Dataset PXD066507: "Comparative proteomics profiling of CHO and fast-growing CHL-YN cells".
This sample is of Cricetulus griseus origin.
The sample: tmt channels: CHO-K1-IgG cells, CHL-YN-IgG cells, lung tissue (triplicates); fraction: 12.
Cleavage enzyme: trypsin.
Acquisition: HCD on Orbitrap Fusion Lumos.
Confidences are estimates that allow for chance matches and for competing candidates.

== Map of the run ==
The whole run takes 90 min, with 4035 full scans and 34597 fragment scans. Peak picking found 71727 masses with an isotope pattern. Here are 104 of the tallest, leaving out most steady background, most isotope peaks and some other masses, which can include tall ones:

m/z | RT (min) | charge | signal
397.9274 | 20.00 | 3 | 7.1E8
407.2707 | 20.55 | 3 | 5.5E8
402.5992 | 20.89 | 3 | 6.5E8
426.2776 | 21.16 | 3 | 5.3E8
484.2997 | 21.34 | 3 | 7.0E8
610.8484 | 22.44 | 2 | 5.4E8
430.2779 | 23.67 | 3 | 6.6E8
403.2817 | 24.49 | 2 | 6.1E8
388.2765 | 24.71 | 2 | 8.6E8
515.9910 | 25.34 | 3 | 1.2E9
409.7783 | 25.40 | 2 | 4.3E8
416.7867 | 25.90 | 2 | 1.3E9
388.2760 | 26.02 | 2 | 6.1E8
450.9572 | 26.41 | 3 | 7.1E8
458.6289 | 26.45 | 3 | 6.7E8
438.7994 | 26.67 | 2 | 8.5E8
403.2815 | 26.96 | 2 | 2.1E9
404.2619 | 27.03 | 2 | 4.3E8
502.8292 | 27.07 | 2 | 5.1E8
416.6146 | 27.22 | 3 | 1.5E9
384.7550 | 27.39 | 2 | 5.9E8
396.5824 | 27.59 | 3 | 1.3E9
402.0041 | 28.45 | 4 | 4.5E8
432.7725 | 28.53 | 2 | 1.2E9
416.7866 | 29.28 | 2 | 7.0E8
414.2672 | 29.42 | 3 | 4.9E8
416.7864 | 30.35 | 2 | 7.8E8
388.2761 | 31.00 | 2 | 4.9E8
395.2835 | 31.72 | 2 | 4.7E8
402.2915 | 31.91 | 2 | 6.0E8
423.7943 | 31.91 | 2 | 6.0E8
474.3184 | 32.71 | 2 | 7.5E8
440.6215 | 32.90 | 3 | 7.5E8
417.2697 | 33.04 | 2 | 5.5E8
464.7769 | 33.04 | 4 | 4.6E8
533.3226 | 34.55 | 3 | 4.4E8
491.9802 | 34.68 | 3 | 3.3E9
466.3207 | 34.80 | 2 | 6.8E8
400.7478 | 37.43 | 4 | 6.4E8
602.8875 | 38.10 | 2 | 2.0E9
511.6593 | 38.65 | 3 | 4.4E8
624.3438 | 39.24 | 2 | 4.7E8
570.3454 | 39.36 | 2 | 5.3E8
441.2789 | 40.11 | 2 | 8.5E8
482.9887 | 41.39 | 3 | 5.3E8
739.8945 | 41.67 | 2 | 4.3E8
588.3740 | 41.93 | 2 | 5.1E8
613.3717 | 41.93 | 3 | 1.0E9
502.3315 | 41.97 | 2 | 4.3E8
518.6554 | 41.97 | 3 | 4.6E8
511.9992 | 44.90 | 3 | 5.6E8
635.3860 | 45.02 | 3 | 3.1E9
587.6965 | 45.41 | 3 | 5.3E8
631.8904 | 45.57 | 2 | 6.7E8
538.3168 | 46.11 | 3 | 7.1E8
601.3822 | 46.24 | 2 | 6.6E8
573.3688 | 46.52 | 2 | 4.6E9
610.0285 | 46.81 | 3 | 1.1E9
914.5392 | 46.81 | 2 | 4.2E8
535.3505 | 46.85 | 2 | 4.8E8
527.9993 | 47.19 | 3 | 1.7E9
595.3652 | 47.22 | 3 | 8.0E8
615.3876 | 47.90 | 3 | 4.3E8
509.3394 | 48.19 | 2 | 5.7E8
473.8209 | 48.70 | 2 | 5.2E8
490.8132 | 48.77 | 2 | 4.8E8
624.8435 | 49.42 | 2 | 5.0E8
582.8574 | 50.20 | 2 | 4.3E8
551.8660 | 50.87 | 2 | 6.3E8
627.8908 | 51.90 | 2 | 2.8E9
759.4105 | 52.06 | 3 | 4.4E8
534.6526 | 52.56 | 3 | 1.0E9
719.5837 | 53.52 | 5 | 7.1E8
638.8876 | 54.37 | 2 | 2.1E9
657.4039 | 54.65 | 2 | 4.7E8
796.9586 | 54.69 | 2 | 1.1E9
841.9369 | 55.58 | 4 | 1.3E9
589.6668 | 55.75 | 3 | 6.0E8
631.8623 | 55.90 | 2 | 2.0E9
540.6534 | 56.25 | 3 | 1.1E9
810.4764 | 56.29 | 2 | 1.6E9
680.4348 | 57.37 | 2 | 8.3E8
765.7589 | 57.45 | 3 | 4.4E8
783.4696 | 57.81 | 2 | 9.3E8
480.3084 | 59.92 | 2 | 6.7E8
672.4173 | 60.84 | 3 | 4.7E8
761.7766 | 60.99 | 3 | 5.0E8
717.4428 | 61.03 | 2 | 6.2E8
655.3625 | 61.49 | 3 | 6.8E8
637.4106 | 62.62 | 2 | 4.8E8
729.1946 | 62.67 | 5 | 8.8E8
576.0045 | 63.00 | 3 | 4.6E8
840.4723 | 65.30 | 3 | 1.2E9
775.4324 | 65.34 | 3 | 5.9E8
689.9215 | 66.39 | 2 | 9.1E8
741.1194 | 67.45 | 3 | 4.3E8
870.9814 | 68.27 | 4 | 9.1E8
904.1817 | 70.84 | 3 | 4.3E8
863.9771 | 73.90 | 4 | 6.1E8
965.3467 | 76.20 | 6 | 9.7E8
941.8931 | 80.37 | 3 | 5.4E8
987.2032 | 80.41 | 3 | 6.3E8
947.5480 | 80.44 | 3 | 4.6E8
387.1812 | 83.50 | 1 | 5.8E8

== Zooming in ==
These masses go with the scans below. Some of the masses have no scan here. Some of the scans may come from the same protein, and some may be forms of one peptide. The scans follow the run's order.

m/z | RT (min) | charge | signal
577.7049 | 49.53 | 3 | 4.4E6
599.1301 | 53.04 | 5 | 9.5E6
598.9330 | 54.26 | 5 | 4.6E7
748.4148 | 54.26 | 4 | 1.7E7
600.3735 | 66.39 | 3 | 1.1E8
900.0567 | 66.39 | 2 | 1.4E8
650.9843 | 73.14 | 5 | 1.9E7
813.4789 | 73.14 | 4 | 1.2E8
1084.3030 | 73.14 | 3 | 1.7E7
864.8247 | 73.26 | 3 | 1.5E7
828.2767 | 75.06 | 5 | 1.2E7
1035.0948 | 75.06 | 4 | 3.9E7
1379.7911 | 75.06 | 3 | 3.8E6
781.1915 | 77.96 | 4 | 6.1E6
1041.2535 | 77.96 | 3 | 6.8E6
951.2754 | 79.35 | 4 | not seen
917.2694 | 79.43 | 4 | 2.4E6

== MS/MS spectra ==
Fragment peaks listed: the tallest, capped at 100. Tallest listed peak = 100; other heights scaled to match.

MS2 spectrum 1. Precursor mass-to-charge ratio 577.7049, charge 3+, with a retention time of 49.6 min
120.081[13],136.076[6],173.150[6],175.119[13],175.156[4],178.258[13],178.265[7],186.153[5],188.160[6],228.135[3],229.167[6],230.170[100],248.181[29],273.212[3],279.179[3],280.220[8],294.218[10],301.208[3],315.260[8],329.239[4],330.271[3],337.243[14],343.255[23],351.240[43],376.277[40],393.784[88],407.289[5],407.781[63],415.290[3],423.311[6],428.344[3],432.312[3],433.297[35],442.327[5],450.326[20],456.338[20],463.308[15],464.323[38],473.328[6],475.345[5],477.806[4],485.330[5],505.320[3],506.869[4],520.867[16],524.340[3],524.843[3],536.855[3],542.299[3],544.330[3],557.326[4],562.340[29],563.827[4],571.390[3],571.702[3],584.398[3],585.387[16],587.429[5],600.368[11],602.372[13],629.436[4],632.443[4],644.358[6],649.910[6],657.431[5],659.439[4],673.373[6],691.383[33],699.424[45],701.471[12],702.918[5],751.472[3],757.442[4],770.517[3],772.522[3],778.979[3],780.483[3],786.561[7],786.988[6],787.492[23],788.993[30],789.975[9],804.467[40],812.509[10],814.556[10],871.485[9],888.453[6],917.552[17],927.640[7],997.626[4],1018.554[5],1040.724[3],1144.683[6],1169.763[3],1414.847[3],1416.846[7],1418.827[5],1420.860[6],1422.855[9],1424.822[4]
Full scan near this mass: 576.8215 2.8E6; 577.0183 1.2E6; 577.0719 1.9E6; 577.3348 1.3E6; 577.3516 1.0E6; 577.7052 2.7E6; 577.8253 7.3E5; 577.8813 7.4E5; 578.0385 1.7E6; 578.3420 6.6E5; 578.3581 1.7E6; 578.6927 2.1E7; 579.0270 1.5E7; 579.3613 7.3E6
Rank 1: [+229.1629]-K[+229.1629]NIILEEGK[+229.1629]
ID confidence: 99%
Protein: Cofilin 1, non-muscle (Cfl1, G3IDM2)
Peak labels:
ion	m/z
whole tag	230.170
b1 2+	294.218
b2 2+	351.240
y1	376.277
b3 2+	407.781
y2-H2O	415.290
y2	433.297
b4 2+	464.323
b5 2+	520.867
y3-H2O	544.330
y3	562.340
prec-H2O 3+	571.702
b6 2+	585.387
b1	587.429
b7 2+	649.910
y4-H2O	673.373
y4	691.383
b2	701.471
a3	786.561
y5	804.467
b3	814.556
y6	917.552
b4	927.640
b5	1040.724
y8	1144.683
b6	1169.763
Apparently also in the isolation window: [+229.1629]-AQQSLNFIHSK[+229.1629] [z=3] - y2 463.308, b3 557.326, y3 600.368, b4 644.358, b5 757.442, b6 871.485, b7 1018.554

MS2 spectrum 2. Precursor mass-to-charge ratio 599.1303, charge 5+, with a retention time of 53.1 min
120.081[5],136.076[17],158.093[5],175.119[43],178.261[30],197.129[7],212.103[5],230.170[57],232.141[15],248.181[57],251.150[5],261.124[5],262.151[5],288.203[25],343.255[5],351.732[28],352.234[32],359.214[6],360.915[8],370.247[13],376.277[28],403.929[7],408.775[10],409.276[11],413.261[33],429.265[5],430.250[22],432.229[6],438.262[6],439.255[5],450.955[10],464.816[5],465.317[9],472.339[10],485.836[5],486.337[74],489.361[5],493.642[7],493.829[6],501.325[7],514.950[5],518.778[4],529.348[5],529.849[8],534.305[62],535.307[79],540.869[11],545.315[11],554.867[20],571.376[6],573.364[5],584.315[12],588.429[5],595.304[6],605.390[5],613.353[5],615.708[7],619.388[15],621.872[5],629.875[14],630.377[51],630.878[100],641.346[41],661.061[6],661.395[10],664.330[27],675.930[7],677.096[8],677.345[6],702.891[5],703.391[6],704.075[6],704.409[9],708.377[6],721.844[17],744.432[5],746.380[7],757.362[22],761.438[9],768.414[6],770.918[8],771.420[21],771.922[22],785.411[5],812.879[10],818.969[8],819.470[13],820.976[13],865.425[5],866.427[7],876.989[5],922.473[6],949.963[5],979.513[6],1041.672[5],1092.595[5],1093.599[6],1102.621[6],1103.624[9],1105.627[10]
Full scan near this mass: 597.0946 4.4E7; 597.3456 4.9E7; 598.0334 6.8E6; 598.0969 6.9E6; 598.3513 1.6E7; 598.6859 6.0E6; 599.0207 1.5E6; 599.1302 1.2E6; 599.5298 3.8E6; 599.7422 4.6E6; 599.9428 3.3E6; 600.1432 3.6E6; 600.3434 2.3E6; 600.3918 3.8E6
Rank 1: [+229.1629]-LTGIK[+229.1629]HELQAN[+0.9840]C[+57.0215]YEEVK[+229.1629]DR
ID confidence: 98%
Protein: Cofilin 1, non-muscle (Cfl1, G3IDM2)
Peak labels:
ion	m/z
Y immonium	136.076
y1-NH3	158.093
y1	175.119
whole tag	230.170
b1	343.255
b6 3+	370.247
b7 3+	413.261
y5 2+	438.262
b8 3+	450.955
b5 2+	486.337
b9 3+	493.642
b3	501.325
b6 2+	554.867
y7 2+	584.315
b7 2+	619.388
y3-NH3	630.377
y8 2+	664.330
b8 2+	675.930
y9 2+	721.844
y10 2+	757.362
y11-NH3 2+	812.879

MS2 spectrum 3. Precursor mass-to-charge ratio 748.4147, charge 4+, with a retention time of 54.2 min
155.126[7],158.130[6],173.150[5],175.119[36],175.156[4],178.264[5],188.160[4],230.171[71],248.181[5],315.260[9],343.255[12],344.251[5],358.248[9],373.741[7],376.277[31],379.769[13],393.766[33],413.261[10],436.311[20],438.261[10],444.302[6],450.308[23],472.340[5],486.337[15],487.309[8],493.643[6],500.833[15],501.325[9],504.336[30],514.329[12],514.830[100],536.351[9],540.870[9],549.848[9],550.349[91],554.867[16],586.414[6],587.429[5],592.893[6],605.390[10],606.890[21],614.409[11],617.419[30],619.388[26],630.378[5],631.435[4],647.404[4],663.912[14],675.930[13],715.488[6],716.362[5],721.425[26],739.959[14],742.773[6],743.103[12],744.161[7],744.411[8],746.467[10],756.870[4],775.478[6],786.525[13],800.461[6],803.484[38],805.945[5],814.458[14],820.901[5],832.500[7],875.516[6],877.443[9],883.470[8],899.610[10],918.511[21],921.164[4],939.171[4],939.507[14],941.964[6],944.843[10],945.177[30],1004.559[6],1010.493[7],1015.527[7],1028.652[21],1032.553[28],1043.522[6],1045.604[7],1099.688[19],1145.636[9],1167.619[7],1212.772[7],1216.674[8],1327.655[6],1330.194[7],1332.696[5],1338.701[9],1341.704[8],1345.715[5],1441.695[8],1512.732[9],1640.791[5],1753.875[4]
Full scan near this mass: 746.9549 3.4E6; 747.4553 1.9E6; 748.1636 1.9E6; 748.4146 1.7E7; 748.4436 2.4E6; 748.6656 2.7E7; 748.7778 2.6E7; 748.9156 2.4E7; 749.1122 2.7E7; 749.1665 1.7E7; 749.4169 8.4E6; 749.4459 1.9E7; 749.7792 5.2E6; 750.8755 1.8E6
Against scan 2, this peptide measures about 0.99 Da lighter. Shared peaks include that scan's b5 2+, b6 2+, b7 2+, b7 3+, b8 2+, b9 3+, y1 and y5 2+. Shifted by that mass, divided by the ion's charge: that scan's y10 2+ to 756.870.
Rank 1: [+229.1629]-LTGIK[+229.1629]HELQANC[+57.0215]YEEVK[+229.1629]DR
ID confidence: 99%
Protein: Cofilin 1, non-muscle (Cfl1, G3IDM2)
Peak labels:
ion	m/z
y1	175.119
whole tag	230.171
a1	315.260
b1	343.255
y4 2+	373.741
b7 3+	413.261
y5 2+	438.261
b2	444.302
b5 2+	486.337
b9 3+	493.643
b3	501.325
b6 2+	554.867
a4	586.414
b4	614.409
b7 2+	619.388
y3-NH3	630.378
y3	647.404
b8 2+	675.930
b9 2+	739.959
prec-NH3 4+	744.161
prec-NH3 4+ M+1	744.411
y4	746.467
y10 2+	756.870
b10 2+	775.478
y11 2+	820.901
b11 2+	832.500
y5	875.516
y12 2+	877.443
y18 3+	883.470
b18 3+	939.507
y13 2+	941.964
y6	1004.559
y14 2+	1010.493
y7	1167.619
y8	1327.655
y9	1441.695
y10	1512.732
y11	1640.791
y12	1753.875
Apparently also in the isolation window: [+229.1629]-K[+229.1629]GAAIEALNDGELQK[+229.1629] [z=3] - y1 376.277, y2 504.336, y3 617.419, b3 715.488, b4 786.525, y5 803.484, b5 899.610, y6 918.511, b6 1028.652, y7 1032.553, b7 1099.688, y8 1145.636, b8 1212.772, y9 1216.674, y10 1345.715

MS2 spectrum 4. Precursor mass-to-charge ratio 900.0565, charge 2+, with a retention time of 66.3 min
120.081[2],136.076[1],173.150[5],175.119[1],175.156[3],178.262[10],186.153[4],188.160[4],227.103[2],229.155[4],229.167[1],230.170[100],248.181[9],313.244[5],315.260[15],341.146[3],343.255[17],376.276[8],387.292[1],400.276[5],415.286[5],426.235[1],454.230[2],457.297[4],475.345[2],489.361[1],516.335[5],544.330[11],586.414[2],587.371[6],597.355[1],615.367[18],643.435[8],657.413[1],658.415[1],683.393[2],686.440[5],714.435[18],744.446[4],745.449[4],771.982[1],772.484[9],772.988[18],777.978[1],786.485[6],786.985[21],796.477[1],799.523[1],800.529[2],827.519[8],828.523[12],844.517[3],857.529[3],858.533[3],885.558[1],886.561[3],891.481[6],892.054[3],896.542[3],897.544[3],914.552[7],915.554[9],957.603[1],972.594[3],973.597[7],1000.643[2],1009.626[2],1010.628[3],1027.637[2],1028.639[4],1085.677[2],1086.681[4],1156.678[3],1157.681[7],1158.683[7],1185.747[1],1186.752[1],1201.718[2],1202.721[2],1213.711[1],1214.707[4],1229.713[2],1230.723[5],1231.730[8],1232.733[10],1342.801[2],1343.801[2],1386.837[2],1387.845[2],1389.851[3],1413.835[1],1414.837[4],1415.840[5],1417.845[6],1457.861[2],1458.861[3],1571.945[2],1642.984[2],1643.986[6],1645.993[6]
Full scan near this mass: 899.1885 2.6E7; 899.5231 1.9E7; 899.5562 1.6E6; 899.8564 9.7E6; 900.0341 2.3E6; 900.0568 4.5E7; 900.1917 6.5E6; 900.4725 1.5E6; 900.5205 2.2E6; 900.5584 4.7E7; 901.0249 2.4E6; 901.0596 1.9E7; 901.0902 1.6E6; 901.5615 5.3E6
Rank 1: [+229.1629]-LGGSAVISLEGK[+229.1629]PL
ID confidence: 99%
Protein: Cofilin 1, non-muscle (Cfl1, G3IDM2)
Peak labels:
ion	m/z
y2	229.155
whole tag	230.170
a1	315.260
b1	343.255
b2	400.276
b3	457.297
a4	516.335
b4	544.330
y3	586.414
a5	587.371
b5-H2O	597.355
b5	615.367
y4	643.435
LEGK[+229.1629] internal	657.413
a6	686.440
b6	714.435
y5	772.484
a7	799.523
b7	827.519
y6	885.558
a8	886.561
b8-H2O	896.542
b8	914.552
y7	972.594
b9-H2O	1009.626
b9	1027.637
y8	1085.677
b10	1156.678
b11	1213.711

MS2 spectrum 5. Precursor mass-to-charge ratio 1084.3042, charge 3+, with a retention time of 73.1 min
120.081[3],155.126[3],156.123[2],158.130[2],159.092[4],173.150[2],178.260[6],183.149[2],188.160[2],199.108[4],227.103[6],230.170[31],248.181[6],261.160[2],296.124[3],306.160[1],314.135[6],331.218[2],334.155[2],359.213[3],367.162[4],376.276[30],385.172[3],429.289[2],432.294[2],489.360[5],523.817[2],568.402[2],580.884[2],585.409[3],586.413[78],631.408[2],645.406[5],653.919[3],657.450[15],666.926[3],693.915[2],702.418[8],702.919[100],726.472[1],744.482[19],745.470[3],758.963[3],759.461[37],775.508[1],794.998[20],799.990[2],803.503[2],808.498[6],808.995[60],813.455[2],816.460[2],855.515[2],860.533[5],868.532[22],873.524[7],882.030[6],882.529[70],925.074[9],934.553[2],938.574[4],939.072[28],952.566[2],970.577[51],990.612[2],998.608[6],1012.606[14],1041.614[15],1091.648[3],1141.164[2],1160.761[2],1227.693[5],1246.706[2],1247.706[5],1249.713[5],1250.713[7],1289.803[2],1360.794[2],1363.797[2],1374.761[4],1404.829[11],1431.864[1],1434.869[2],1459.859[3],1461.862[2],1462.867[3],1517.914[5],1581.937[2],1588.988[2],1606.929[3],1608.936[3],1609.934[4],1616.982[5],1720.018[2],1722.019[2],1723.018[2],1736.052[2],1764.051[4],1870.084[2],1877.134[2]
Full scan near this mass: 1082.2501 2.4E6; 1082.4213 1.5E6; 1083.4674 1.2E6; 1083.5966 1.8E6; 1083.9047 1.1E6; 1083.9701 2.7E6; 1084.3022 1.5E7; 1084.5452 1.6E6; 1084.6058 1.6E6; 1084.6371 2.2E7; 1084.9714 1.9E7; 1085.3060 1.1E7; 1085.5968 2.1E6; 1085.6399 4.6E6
Rank 1: [+229.1629]-ESK[+229.1629]K[+229.1629]EDLVFIFWAPESAPLK[+229.1629]
ID confidence: 99%
Protein: Cofilin 1, non-muscle (Cfl1, G3IDM2)
Peak labels:
ion	m/z
F immonium	120.081
W immonium	159.092
PE-CO internal	199.108
PE internal	227.103
whole tag	230.170
FI internal	261.160
PES-H2O internal	296.124
FW-CO internal	306.160
PES internal	314.135
a1	331.218
FW internal	334.155
b1	359.213
y1	376.276
APES internal	385.172
y2	489.360
y3-H2O	568.402
b4 2+	580.884
y3	586.413
b5 2+	645.406
y4	657.450
b6-H2O 2+	693.915
b6 2+	702.919
y5-H2O	726.472
y5	744.482
b7 2+	759.461
a3	775.508
b8-H2O 2+	799.990
b3	803.503
b8 2+	808.995
y6-H2O	855.515
y6	873.524
b9 2+	882.529
b10 2+	939.072
y7-H2O	952.566
y7	970.577
b11 2+	1012.606
y8	1041.614
b13 2+	1141.164
b4	1160.761
y9	1227.693
b5	1289.803
y10	1374.761
b6	1404.829
b7	1517.914
a8	1588.988
b8	1616.982
a9	1736.052
b9	1764.051
b10	1877.134

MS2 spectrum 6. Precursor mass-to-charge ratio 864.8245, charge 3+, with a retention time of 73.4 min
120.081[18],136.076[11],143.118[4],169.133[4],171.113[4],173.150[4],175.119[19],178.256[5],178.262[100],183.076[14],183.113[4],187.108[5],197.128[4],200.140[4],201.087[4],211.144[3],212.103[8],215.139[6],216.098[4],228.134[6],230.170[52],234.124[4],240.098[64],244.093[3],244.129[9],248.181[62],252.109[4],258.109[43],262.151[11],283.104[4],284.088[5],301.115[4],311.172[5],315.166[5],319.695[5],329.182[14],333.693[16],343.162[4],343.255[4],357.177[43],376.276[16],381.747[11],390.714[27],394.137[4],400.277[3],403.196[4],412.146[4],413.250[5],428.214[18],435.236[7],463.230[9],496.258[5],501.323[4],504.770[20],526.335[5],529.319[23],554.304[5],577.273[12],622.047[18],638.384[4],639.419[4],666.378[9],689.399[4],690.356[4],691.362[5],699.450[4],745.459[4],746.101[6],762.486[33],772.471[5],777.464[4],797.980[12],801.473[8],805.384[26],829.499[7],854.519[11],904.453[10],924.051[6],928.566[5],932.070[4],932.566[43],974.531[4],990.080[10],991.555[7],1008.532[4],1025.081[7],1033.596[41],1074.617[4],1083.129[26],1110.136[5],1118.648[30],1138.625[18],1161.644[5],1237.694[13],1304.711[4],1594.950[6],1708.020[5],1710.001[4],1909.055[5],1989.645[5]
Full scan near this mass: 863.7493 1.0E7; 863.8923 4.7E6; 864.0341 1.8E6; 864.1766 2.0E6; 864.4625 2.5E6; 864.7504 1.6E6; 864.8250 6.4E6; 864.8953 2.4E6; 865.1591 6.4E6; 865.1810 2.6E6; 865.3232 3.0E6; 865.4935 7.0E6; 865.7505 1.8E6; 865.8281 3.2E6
Rank 1: [+42.0106]-ASGVAVSDGVIK[+229.1629]VFNDMK[+229.1629]VR
ID confidence: 99%
Protein: Cofilin 1, non-muscle (Cfl1, G3IDM2)
Peak labels:
ion	m/z
F immonium	120.081
VA-CO internal	143.118
VA internal	171.113
y1	175.119
b2-H2O	183.076
VS internal	187.108
b2	201.087
GVA internal	228.134
whole tag	230.170
b3-H2O	240.098
SGV internal	244.129
b3	258.109
SGVA internal	315.166
a4	329.182
b4	357.177
y4 2+	381.747
b5	428.214
y4-NH3	745.459
y4	762.486
y9 2+	797.980
y10 2+	854.519
y12-NH3 2+	924.051
y12 2+	932.566
y6-NH3	974.531
y13 2+	990.080
y6	991.555
y14-NH3 2+	1025.081
y14 2+	1033.596
y15-NH3 2+	1074.617
y15 2+	1083.129
y16-NH3 2+	1110.136
y16 2+	1118.648
y7	1138.625
y8	1237.694
y9	1594.950
y10	1708.020

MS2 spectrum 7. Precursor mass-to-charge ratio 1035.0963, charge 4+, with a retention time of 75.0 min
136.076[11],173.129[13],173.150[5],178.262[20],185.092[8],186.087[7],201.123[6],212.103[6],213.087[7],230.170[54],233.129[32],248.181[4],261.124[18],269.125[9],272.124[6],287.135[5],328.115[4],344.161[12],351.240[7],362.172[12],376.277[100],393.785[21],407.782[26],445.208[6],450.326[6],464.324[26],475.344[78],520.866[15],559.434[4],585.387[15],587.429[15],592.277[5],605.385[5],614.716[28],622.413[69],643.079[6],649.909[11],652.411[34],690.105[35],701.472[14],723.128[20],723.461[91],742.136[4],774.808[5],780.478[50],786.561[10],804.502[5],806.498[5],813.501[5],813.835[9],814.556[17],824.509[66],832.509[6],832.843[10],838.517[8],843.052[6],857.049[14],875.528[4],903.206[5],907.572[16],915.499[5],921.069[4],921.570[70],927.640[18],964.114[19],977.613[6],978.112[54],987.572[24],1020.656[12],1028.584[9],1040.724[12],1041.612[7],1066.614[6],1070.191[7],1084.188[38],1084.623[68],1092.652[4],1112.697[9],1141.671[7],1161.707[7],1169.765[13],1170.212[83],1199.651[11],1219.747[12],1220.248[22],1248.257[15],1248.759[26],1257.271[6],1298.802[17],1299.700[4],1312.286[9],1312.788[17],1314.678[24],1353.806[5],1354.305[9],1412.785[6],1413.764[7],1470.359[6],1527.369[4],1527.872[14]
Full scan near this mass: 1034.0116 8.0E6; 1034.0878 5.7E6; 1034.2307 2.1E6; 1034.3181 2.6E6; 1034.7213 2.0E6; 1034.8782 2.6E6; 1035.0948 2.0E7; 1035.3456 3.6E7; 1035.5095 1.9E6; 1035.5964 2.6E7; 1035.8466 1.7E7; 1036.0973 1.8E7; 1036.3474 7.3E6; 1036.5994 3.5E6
Compared with scan 1, this peptide measures about 2406.26 Da heavier. The peaks in common include that scan's b4, b4 2+, b5, b5 2+, b6, b6 2+, b7 2+ and y1.
Rank 1: [+229.1629]-K[+229.1629]NIILEEGK[+229.1629]EILVGDVGQTVDDPYTTFVK[+229.1629]
ID confidence: 99%
Protein: Cofilin 1, non-muscle (Cfl1, G3IDM2)
Peak labels:
ion	m/z
Y immonium	136.076
TV-CO internal	173.129
DP-CO internal	185.092
GQ internal	186.087
TV internal	201.123
DP internal	213.087
whole tag	230.170
PY-CO internal	233.129
PY internal	261.124
GQT-H2O internal	269.125
VGD internal	272.124
GQT internal	287.135
DDP internal	328.115
PYT-H2O internal	344.161
b2 2+	351.240
PYT internal	362.172
y1	376.277
b3 2+	407.782
b4 2+	464.324
y2	475.344
b5 2+	520.866
a1	559.434
b6 2+	585.387
b1	587.429
y3-NH3	605.385
b10 3+	614.716
y3	622.413
b7 2+	649.909
b11 3+	652.411
b12 3+	690.105
b2	701.472
b13 3+	723.128
y4	723.461
b14 3+	742.136
b15 3+	780.478
a3	786.561
y5-H2O	806.498
b16 3+	813.501
b16 3+ M+1	813.835
b3	814.556
y5	824.509
b17 3+	832.509
b17 3+ M+1	832.843
b9 2+	857.049
b10 2+	921.570
b4	927.640
b11 2+	978.112
y6	987.572
b5	1040.724
y7-H2O	1066.614
b13 2+	1084.188
y7	1084.623
b14 2+	1112.697
b15-NH3 2+	1161.707
b6	1169.765
b15 2+	1170.212
y8	1199.651
b16 2+	1219.747
b16 2+ M+1	1220.248
b17 2+	1248.257
b17 2+ M+1	1248.759
b7	1298.802
b18 2+	1312.286
b18 2+ M+1	1312.788
y9	1314.678
b19-H2O 2+	1353.806
b19-NH3 2+	1354.305
b22 2+	1527.369
b22 2+ M+1	1527.872

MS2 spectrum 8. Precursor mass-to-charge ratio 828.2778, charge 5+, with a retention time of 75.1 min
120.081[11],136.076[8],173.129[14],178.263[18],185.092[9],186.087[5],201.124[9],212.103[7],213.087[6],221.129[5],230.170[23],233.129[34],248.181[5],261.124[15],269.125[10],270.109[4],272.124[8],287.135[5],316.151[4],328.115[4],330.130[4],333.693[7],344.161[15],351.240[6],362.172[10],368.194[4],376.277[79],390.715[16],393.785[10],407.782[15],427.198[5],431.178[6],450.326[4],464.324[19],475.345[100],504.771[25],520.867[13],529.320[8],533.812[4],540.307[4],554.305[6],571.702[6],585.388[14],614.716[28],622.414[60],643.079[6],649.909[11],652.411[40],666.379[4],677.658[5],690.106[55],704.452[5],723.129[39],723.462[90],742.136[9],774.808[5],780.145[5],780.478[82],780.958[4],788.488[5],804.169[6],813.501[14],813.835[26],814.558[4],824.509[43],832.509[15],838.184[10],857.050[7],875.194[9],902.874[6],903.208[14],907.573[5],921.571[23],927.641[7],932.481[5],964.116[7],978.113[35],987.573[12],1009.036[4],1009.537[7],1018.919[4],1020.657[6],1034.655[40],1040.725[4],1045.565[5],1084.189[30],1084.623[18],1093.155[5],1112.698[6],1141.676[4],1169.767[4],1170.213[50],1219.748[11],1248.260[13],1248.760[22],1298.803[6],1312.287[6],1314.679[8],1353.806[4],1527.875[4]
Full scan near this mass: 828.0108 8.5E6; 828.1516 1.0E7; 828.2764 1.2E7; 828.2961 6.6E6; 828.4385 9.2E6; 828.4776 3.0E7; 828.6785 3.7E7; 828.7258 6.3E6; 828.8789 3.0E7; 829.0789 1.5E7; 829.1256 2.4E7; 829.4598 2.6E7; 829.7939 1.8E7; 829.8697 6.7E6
Same neutral mass as scan 7, in a different charge state and at about the same time. Recurring here: that scan's y1, y2, y3, y4, y5, y6, y7 and y9.
Rank 1: [+229.1629]-K[+229.1629]NIILEEGK[+229.1629]EILVGDVGQTVDDPYTTFVK[+229.1629]
ID confidence: 99%
Protein: Cofilin 1, non-muscle (Cfl1, G3IDM2)
Peak labels:
ion	m/z
F immonium	120.081
Y immonium	136.076
TV-CO internal	173.129
DP-CO internal	185.092
GQ internal	186.087
TV internal	201.124
DP internal	213.087
whole tag	230.170
PY-CO internal	233.129
PY internal	261.124
GQT-H2O internal	269.125
VGD internal	272.124
GQT internal	287.135
TVD internal	316.151
DDP internal	328.115
VDD internal	330.130
PYT-H2O internal	344.161
b2 2+	351.240
PYT internal	362.172
y1	376.277
b3 2+	407.782
TVDD internal	431.178
b4 2+	464.324
y2	475.345
b5 2+	520.867
y7-H2O 2+	533.812
b9 3+	571.702
b6 2+	585.388
b10 3+	614.716
y3	622.414
b7 2+	649.909
b11 3+	652.411
b12 3+	690.106
b13 3+	723.129
y4	723.462
b14 3+	742.136
b15 3+	780.478
b16 3+	813.501
b16 3+ M+1	813.835
b3	814.558
y5	824.509
b17 3+	832.509
b9 2+	857.050
b18 3+	875.194
b10 2+	921.571
b4	927.641
b11 2+	978.113
y6	987.573
b12 2+	1034.655
b5	1040.725
b13 2+	1084.189
y7	1084.623
b14 2+	1112.698
b6	1169.767
b15 2+	1170.213
b16 2+	1219.748
b17 2+	1248.260
b17 2+ M+1	1248.760
b7	1298.803
b18 2+	1312.287
y9	1314.679
b19-H2O 2+	1353.806

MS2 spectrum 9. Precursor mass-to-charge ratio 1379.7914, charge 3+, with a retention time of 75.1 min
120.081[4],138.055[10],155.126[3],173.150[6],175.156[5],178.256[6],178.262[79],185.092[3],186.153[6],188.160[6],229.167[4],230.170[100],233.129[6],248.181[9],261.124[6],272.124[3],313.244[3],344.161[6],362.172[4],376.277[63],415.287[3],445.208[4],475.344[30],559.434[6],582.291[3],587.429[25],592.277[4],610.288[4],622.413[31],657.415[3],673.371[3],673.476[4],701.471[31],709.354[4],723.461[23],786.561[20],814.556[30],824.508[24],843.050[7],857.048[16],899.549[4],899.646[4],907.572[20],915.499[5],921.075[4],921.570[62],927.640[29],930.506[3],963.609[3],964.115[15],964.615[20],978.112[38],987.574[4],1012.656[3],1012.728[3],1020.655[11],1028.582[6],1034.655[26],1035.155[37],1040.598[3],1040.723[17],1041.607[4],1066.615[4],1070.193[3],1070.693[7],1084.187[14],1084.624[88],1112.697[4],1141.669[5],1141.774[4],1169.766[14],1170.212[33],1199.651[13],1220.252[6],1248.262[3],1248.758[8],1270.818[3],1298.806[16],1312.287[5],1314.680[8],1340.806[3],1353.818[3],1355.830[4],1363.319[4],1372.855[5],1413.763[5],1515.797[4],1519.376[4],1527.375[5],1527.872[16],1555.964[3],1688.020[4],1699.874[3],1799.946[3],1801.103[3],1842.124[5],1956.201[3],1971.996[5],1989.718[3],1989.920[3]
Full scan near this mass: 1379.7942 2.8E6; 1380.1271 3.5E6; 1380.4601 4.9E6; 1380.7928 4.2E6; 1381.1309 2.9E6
Same neutral mass as scan 8, in a different charge state and at about the same time. Shared peaks include that scan's y1, y2, y3, y4, y5, y6, y7 and y9.
Rank 1: [+229.1629]-K[+229.1629]NIILEEGK[+229.1629]EILVGDVGQTVDDPYTTFVK[+229.1629]
ID confidence: 99%
Protein: Cofilin 1, non-muscle (Cfl1, G3IDM2)
Peak labels:
ion	m/z
F immonium	120.081
whole tag	230.170
PY-CO internal	233.129
PY internal	261.124
VGD internal	272.124
PYT-H2O internal	344.161
PYT internal	362.172
y1	376.277
GK[+229.1629] internal	415.287
y2	475.344
a1	559.434
b1	587.429
PYTTF internal	610.288
y3	622.413
GK[+229.1629]EI internal	657.415
EEGK[+229.1629] internal	673.371
a2	673.476
b2	701.471
PYTTFV internal	709.354
y4	723.461
a3	786.561
b3	814.556
y5	824.508
b9 2+	857.048
a4	899.646
b10 2+	921.570
b4	927.640
b11 2+	978.112
y6	987.574
a5	1012.728
b12 2+	1034.655
b12 2+ M+1	1035.155
b5	1040.723
y7-H2O	1066.615
b13 2+	1084.187
y7	1084.624
b14 2+	1112.697
a6	1141.774
b6	1169.766
b15 2+	1170.212
y8	1199.651
b17 2+	1248.262
b17 2+ M+1	1248.758
a7	1270.818
b7	1298.806
b18 2+	1312.287
y9	1314.680
b8	1355.830
b22 2+	1527.375
b22 2+ M+1	1527.872
y13	1699.874
b10	1842.124

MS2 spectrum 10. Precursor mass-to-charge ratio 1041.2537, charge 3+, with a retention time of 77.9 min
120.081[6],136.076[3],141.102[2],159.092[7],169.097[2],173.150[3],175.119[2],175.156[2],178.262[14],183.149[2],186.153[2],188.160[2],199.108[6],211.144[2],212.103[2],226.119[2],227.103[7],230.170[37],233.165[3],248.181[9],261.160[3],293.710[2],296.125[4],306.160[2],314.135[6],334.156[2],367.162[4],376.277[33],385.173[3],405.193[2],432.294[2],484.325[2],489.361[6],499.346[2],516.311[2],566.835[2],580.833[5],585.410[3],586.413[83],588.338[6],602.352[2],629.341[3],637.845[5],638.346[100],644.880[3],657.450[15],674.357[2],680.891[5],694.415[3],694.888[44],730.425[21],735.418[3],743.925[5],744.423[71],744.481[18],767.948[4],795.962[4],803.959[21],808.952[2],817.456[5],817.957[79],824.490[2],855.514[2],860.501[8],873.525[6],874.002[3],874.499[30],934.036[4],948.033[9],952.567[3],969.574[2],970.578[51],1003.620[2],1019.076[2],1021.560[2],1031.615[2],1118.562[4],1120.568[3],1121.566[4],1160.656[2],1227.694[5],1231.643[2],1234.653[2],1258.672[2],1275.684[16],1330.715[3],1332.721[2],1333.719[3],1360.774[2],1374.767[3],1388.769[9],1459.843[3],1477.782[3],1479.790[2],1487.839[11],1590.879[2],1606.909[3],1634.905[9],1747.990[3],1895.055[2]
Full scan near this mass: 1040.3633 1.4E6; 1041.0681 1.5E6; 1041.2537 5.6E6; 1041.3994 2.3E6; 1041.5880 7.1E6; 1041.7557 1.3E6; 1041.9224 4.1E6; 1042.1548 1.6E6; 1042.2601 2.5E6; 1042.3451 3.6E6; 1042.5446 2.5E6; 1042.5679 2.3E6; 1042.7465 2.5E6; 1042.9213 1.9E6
Against scan 5, the neutral mass is about 129.15 Da lighter. The peaks in common include that scan's y2, y3, y4, y5, y6, y7, y9 and y10. Moved by the same mass, divided by the ion's charge: that scan's b3 to 674.357, b4 to 1031.615, b4 2+ to 516.311, b5 to 1160.656, b5 2+ to 580.833.
Rank 1: [+229.1629]-ESK[+100.0160]K[+229.1629]EDLVFIFWAPESAPLK[+229.1629]
ID confidence: 75%
Alternatives: anything else, 25%
Protein: Cofilin 1, non-muscle (Cfl1, G3IDM2), if the peptide is right
Peak labels:
ion	m/z
F immonium	120.081
AP-CO internal	141.102
W immonium	159.092
AP internal	169.097
PL-CO internal	183.149
PE-CO internal	199.108
PL internal	211.144
PE internal	227.103
whole tag	230.170
FI-CO internal	233.165
FI internal	261.160
y3 2+	293.710
PES-H2O internal	296.125
FW-CO internal	306.160
PES internal	314.135
FW internal	334.156
y1	376.277
APES internal	385.173
FWA internal	405.193
y2	489.361
b4 2+	516.311
b5 2+	580.833
y3	586.413
b6-H2O 2+	629.341
b6 2+	638.346
y4	657.450
b3	674.357
b7 2+	694.888
b8-H2O 2+	735.418
b8 2+	744.423
y5	744.481
b9-H2O 2+	808.952
b9 2+	817.957
y6-H2O	855.514
y6	873.525
b10 2+	874.499
b11 2+	948.033
y7-H2O	952.567
y7	970.578
a4	1003.620
b4	1031.615
b5	1160.656
y9	1227.694
b6	1275.684
a7	1360.774
y10	1374.767
b7	1388.769
a8	1459.843
b8	1487.839
a9	1606.909
b9	1634.905
b10	1747.990
b11	1895.055

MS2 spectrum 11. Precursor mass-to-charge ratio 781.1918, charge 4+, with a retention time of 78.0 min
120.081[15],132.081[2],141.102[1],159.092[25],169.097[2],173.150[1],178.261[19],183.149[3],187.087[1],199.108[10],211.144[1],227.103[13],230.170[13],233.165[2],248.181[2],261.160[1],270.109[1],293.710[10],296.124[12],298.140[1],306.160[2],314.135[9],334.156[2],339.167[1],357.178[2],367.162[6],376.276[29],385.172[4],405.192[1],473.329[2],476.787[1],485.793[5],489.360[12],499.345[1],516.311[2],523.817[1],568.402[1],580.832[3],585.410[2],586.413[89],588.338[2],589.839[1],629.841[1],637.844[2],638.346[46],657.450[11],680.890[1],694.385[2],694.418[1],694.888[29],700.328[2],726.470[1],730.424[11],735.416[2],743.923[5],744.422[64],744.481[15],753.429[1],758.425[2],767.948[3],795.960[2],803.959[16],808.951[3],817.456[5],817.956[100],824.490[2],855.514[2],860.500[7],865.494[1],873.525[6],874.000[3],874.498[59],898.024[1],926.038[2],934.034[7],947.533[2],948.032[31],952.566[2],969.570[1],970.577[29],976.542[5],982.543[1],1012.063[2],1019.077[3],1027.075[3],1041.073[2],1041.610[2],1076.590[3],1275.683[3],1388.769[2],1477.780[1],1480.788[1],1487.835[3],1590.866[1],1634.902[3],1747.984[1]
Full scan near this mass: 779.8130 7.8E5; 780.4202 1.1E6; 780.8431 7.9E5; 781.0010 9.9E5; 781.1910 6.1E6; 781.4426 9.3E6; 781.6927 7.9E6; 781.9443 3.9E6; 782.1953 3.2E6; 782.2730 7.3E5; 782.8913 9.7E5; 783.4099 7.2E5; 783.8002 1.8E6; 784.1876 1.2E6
Against scan 5, this peptide measures about 129.15 Da lighter. Shared peaks include that scan's y1, y2, y3, y4, y5, y6, y7 and y8. Moved by the same mass, divided by the ion's charge: scan 5's b4 2+ to 516.311, b5 2+ to 580.832, b6 to 1275.683, b6 2+ to 638.346, b7 to 1388.769.
Rank 1: [+229.1629]-ESK[+100.0160]K[+229.1629]EDLVFIFWAPESAPLK[+229.1629]
ID confidence: 65%
Alternatives: anything else, 35%
Protein: Cofilin 1, non-muscle (Cfl1, G3IDM2), if the peptide is right
Peak labels:
ion	m/z
F immonium	120.081
AP-CO internal	141.102
W immonium	159.092
AP internal	169.097
PL-CO internal	183.149
PE-CO internal	199.108
PL internal	211.144
PE internal	227.103
whole tag	230.170
FI-CO internal	233.165
FI internal	261.160
y3 2+	293.710
PES-H2O internal	296.124
APE internal	298.140
FW-CO internal	306.160
PES internal	314.135
FW internal	334.156
y1	376.276
APES internal	385.172
FWA internal	405.192
y7-H2O 2+	476.787
y7 2+	485.793
y2	489.360
b4 2+	516.311
y3-H2O	568.402
b5 2+	580.832
y3	586.413
b6 2+	638.346
y4	657.450
b12 3+	694.385
b7 2+	694.888
y5-H2O	726.470
b8-H2O 2+	735.416
b8 2+	744.422
y5	744.481
b9-H2O 2+	808.951
b9 2+	817.956
y6-H2O	855.514
b10-H2O 2+	865.494
y6	873.525
b10 2+	874.498
b11 2+	948.032
y7-H2O	952.566
y7	970.577
b12 2+	1041.073
y8	1041.610
b13 2+	1076.590
b6	1275.683
b7	1388.769
b8	1487.835
b9	1634.902
b10	1747.984

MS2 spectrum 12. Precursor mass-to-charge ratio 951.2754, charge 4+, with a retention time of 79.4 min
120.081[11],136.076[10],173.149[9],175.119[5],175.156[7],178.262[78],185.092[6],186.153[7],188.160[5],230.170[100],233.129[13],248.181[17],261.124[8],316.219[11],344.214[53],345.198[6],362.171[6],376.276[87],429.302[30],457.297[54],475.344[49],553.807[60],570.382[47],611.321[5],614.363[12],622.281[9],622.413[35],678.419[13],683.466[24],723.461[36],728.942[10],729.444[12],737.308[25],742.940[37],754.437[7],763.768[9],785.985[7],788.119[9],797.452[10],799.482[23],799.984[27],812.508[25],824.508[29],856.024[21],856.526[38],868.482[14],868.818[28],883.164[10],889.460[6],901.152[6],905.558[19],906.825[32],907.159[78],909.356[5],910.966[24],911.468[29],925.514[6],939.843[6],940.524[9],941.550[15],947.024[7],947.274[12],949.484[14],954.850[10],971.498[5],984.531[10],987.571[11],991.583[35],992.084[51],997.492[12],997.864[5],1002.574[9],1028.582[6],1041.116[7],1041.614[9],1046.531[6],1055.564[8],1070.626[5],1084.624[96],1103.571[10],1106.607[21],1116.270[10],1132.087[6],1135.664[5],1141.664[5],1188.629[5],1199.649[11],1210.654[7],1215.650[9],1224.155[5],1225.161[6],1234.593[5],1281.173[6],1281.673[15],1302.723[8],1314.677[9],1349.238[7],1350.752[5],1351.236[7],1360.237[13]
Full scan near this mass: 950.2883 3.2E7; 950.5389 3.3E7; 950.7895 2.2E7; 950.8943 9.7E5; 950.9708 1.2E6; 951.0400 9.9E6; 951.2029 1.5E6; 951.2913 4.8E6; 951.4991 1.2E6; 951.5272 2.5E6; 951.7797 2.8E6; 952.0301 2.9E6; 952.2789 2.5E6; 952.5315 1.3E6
Against scan 9, the neutral mass is about 335.28 Da lighter. Recurring here: that scan's y1, y2, y3, y4, y5, y6 and y7.
Rank 1: [+229.1629]-NIILEEGK[+229.1629]EILVGDVGQTVDDPYTTFVK[+229.1629] + a sodium ion in place of a proton (+21.982 Da) (site open)
ID confidence: 90%
Protein: Cofilin 1, non-muscle (Cfl1, G3IDM2)
Peak labels:
ion	m/z
F immonium	120.081
Y immonium	136.076
whole tag	230.170
PY-CO internal	233.129
PY internal	261.124
a1	316.219
b1	344.214
PYT internal	362.171
y1	376.276
a2	429.302
b2	457.297
y2	475.344
b3	570.382
y8 2+	611.321
y3	622.413
b8 2+	678.419
b4	683.466
y4	723.461
b9 2+	742.940
b10 2+	799.482
b10 2+ M+1	799.984
b5	812.508
y5	824.508
b11 2+	856.024
b11 2+ M+1	856.526
b12 2+	905.558
y14 2+	910.966
y14 2+ M+1	911.468
b6	941.550
prec-NH3 4+	947.024
prec-NH3 4+ M+1	947.274
y6	987.571
b14 2+	991.583
b14 2+ M+1	992.084
b15 2+	1041.116
b15 2+ M+1	1041.614
y17 2+	1046.531
y7	1084.624

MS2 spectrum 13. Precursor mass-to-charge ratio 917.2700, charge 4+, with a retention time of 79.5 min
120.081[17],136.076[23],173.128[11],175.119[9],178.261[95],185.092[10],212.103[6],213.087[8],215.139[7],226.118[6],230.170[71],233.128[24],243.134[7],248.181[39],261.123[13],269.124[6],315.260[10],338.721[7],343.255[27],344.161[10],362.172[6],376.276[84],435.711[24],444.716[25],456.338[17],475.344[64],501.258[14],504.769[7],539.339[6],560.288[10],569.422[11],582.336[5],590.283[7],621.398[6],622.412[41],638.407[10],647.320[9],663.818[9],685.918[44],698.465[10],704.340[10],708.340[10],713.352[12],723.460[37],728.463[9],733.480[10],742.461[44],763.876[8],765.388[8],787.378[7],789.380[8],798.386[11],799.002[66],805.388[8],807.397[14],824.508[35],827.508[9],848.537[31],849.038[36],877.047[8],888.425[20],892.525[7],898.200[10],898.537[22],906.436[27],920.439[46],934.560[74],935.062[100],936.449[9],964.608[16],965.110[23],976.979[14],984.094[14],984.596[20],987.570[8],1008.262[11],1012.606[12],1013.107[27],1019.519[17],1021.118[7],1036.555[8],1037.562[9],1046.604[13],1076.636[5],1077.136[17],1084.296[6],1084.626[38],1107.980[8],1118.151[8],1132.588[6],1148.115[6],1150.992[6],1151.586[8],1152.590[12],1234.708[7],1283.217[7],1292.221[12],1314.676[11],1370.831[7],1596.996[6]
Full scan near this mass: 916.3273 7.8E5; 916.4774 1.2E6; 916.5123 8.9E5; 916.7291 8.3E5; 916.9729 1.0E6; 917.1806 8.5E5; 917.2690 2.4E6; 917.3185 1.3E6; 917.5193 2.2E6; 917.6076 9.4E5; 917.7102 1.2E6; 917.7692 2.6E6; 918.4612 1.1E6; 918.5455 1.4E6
Compared with scan 9, this peptide measures about 471.30 Da lighter. The peaks in common include scan 9's y1, y2, y3, y4, y5, y6, y7 and y9. Moved by the same mass: that scan's b3 to 343.255 (b1 here), b4 to 456.338 (b2 here), b5 to 569.422 (b3 here), b6 to 698.465 (b4 here), b7 to 827.508 (b5 here).
Rank 1: [+229.1629]-IILEEGK[+229.1629]EILVGDVGQTVDDPYTTFVK[+229.1629]
ID confidence: 99%
Protein: Cofilin 1, non-muscle (Cfl1, G3IDM2)
Peak labels:
ion	m/z
F immonium	120.081
Y immonium	136.076
DP-CO internal	185.092
DP internal	213.087
LE-CO internal	215.139
whole tag	230.170
PY-CO internal	233.128
LE internal	243.134
PY internal	261.123
a1	315.260
b1	343.255
PYT-H2O internal	344.161
PYT internal	362.172
y1	376.276
b2	456.338
y2	475.344
b3	569.422
b7 2+	621.398
y3	622.412
b8 2+	685.918
b4	698.465
y4	723.460
b9 2+	742.461
b10 2+	799.002
y5	824.508
b5	827.508
b11 2+	848.537
b11 2+ M+1	849.038
b12 2+	877.047
b13 2+	934.560
b13 2+ M+1	935.062
b14 2+	984.094
b14 2+ M+1	984.596
y6	987.570
b15 2+	1012.606
b15 2+ M+1	1013.107
b16 2+	1076.636
y7	1084.626
b17-H2O 2+	1118.151
b20-NH3 2+	1283.217
y9	1314.676
b8	1370.831
b10	1596.996

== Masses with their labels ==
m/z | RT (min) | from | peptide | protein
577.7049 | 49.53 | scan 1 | [+229.1629]-K[+229.1629]NIILEEGK[+229.1629] | Cfl1
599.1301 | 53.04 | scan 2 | [+229.1629]-LTGIK[+229.1629]HELQAN[+0.9840]C[+57.0215]YEEVK[+229.1629]DR | Cfl1
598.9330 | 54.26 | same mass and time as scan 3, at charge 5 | [+229.1629]-LTGIK[+229.1629]HELQANC[+57.0215]YEEVK[+229.1629]DR | Cfl1
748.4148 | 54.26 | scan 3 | [+229.1629]-LTGIK[+229.1629]HELQANC[+57.0215]YEEVK[+229.1629]DR | Cfl1
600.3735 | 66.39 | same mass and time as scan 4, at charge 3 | [+229.1629]-LGGSAVISLEGK[+229.1629]PL | Cfl1
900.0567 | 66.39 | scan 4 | [+229.1629]-LGGSAVISLEGK[+229.1629]PL | Cfl1
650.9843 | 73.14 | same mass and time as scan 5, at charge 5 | [+229.1629]-ESK[+229.1629]K[+229.1629]EDLVFIFWAPESAPLK[+229.1629] | Cfl1
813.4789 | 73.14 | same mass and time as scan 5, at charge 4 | [+229.1629]-ESK[+229.1629]K[+229.1629]EDLVFIFWAPESAPLK[+229.1629] | Cfl1
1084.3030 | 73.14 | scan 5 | [+229.1629]-ESK[+229.1629]K[+229.1629]EDLVFIFWAPESAPLK[+229.1629] | Cfl1
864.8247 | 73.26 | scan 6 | [+42.0106]-ASGVAVSDGVIK[+229.1629]VFNDMK[+229.1629]VR | Cfl1
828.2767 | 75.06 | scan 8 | [+229.1629]-K[+229.1629]NIILEEGK[+229.1629]EILVGDVGQTVDDPYTTFVK[+229.1629] | Cfl1
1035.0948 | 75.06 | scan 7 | [+229.1629]-K[+229.1629]NIILEEGK[+229.1629]EILVGDVGQTVDDPYTTFVK[+229.1629] | Cfl1
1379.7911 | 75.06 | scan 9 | [+229.1629]-K[+229.1629]NIILEEGK[+229.1629]EILVGDVGQTVDDPYTTFVK[+229.1629] | Cfl1
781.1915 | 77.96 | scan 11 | [+229.1629]-ESK[+100.0160]K[+229.1629]EDLVFIFWAPESAPLK[+229.1629] (uncertain) | Cfl1, if the peptide is right
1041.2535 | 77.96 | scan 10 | [+229.1629]-ESK[+100.0160]K[+229.1629]EDLVFIFWAPESAPLK[+229.1629] (uncertain) | Cfl1, if the peptide is right
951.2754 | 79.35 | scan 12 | [+229.1629]-NIILEEGK[+229.1629]EILVGDVGQTVDDPYTTFVK[+229.1629] + a sodium ion in place of a proton (+21.982 Da) (site open) | Cfl1
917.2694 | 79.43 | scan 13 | [+229.1629]-IILEEGK[+229.1629]EILVGDVGQTVDDPYTTFVK[+229.1629] | Cfl1

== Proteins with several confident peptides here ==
- Scans 1, 2, 3, 4, 5, 6, 7, 8, 9, 12 and 13: 8 peptides of Cofilin 1, non-muscle (Cfl1, G3IDM2). These scans cover residues 2-21, 45-73, 93-112, 128-146 and 153-166 of its 166 residues. Scans 10 and 11 may belong here too.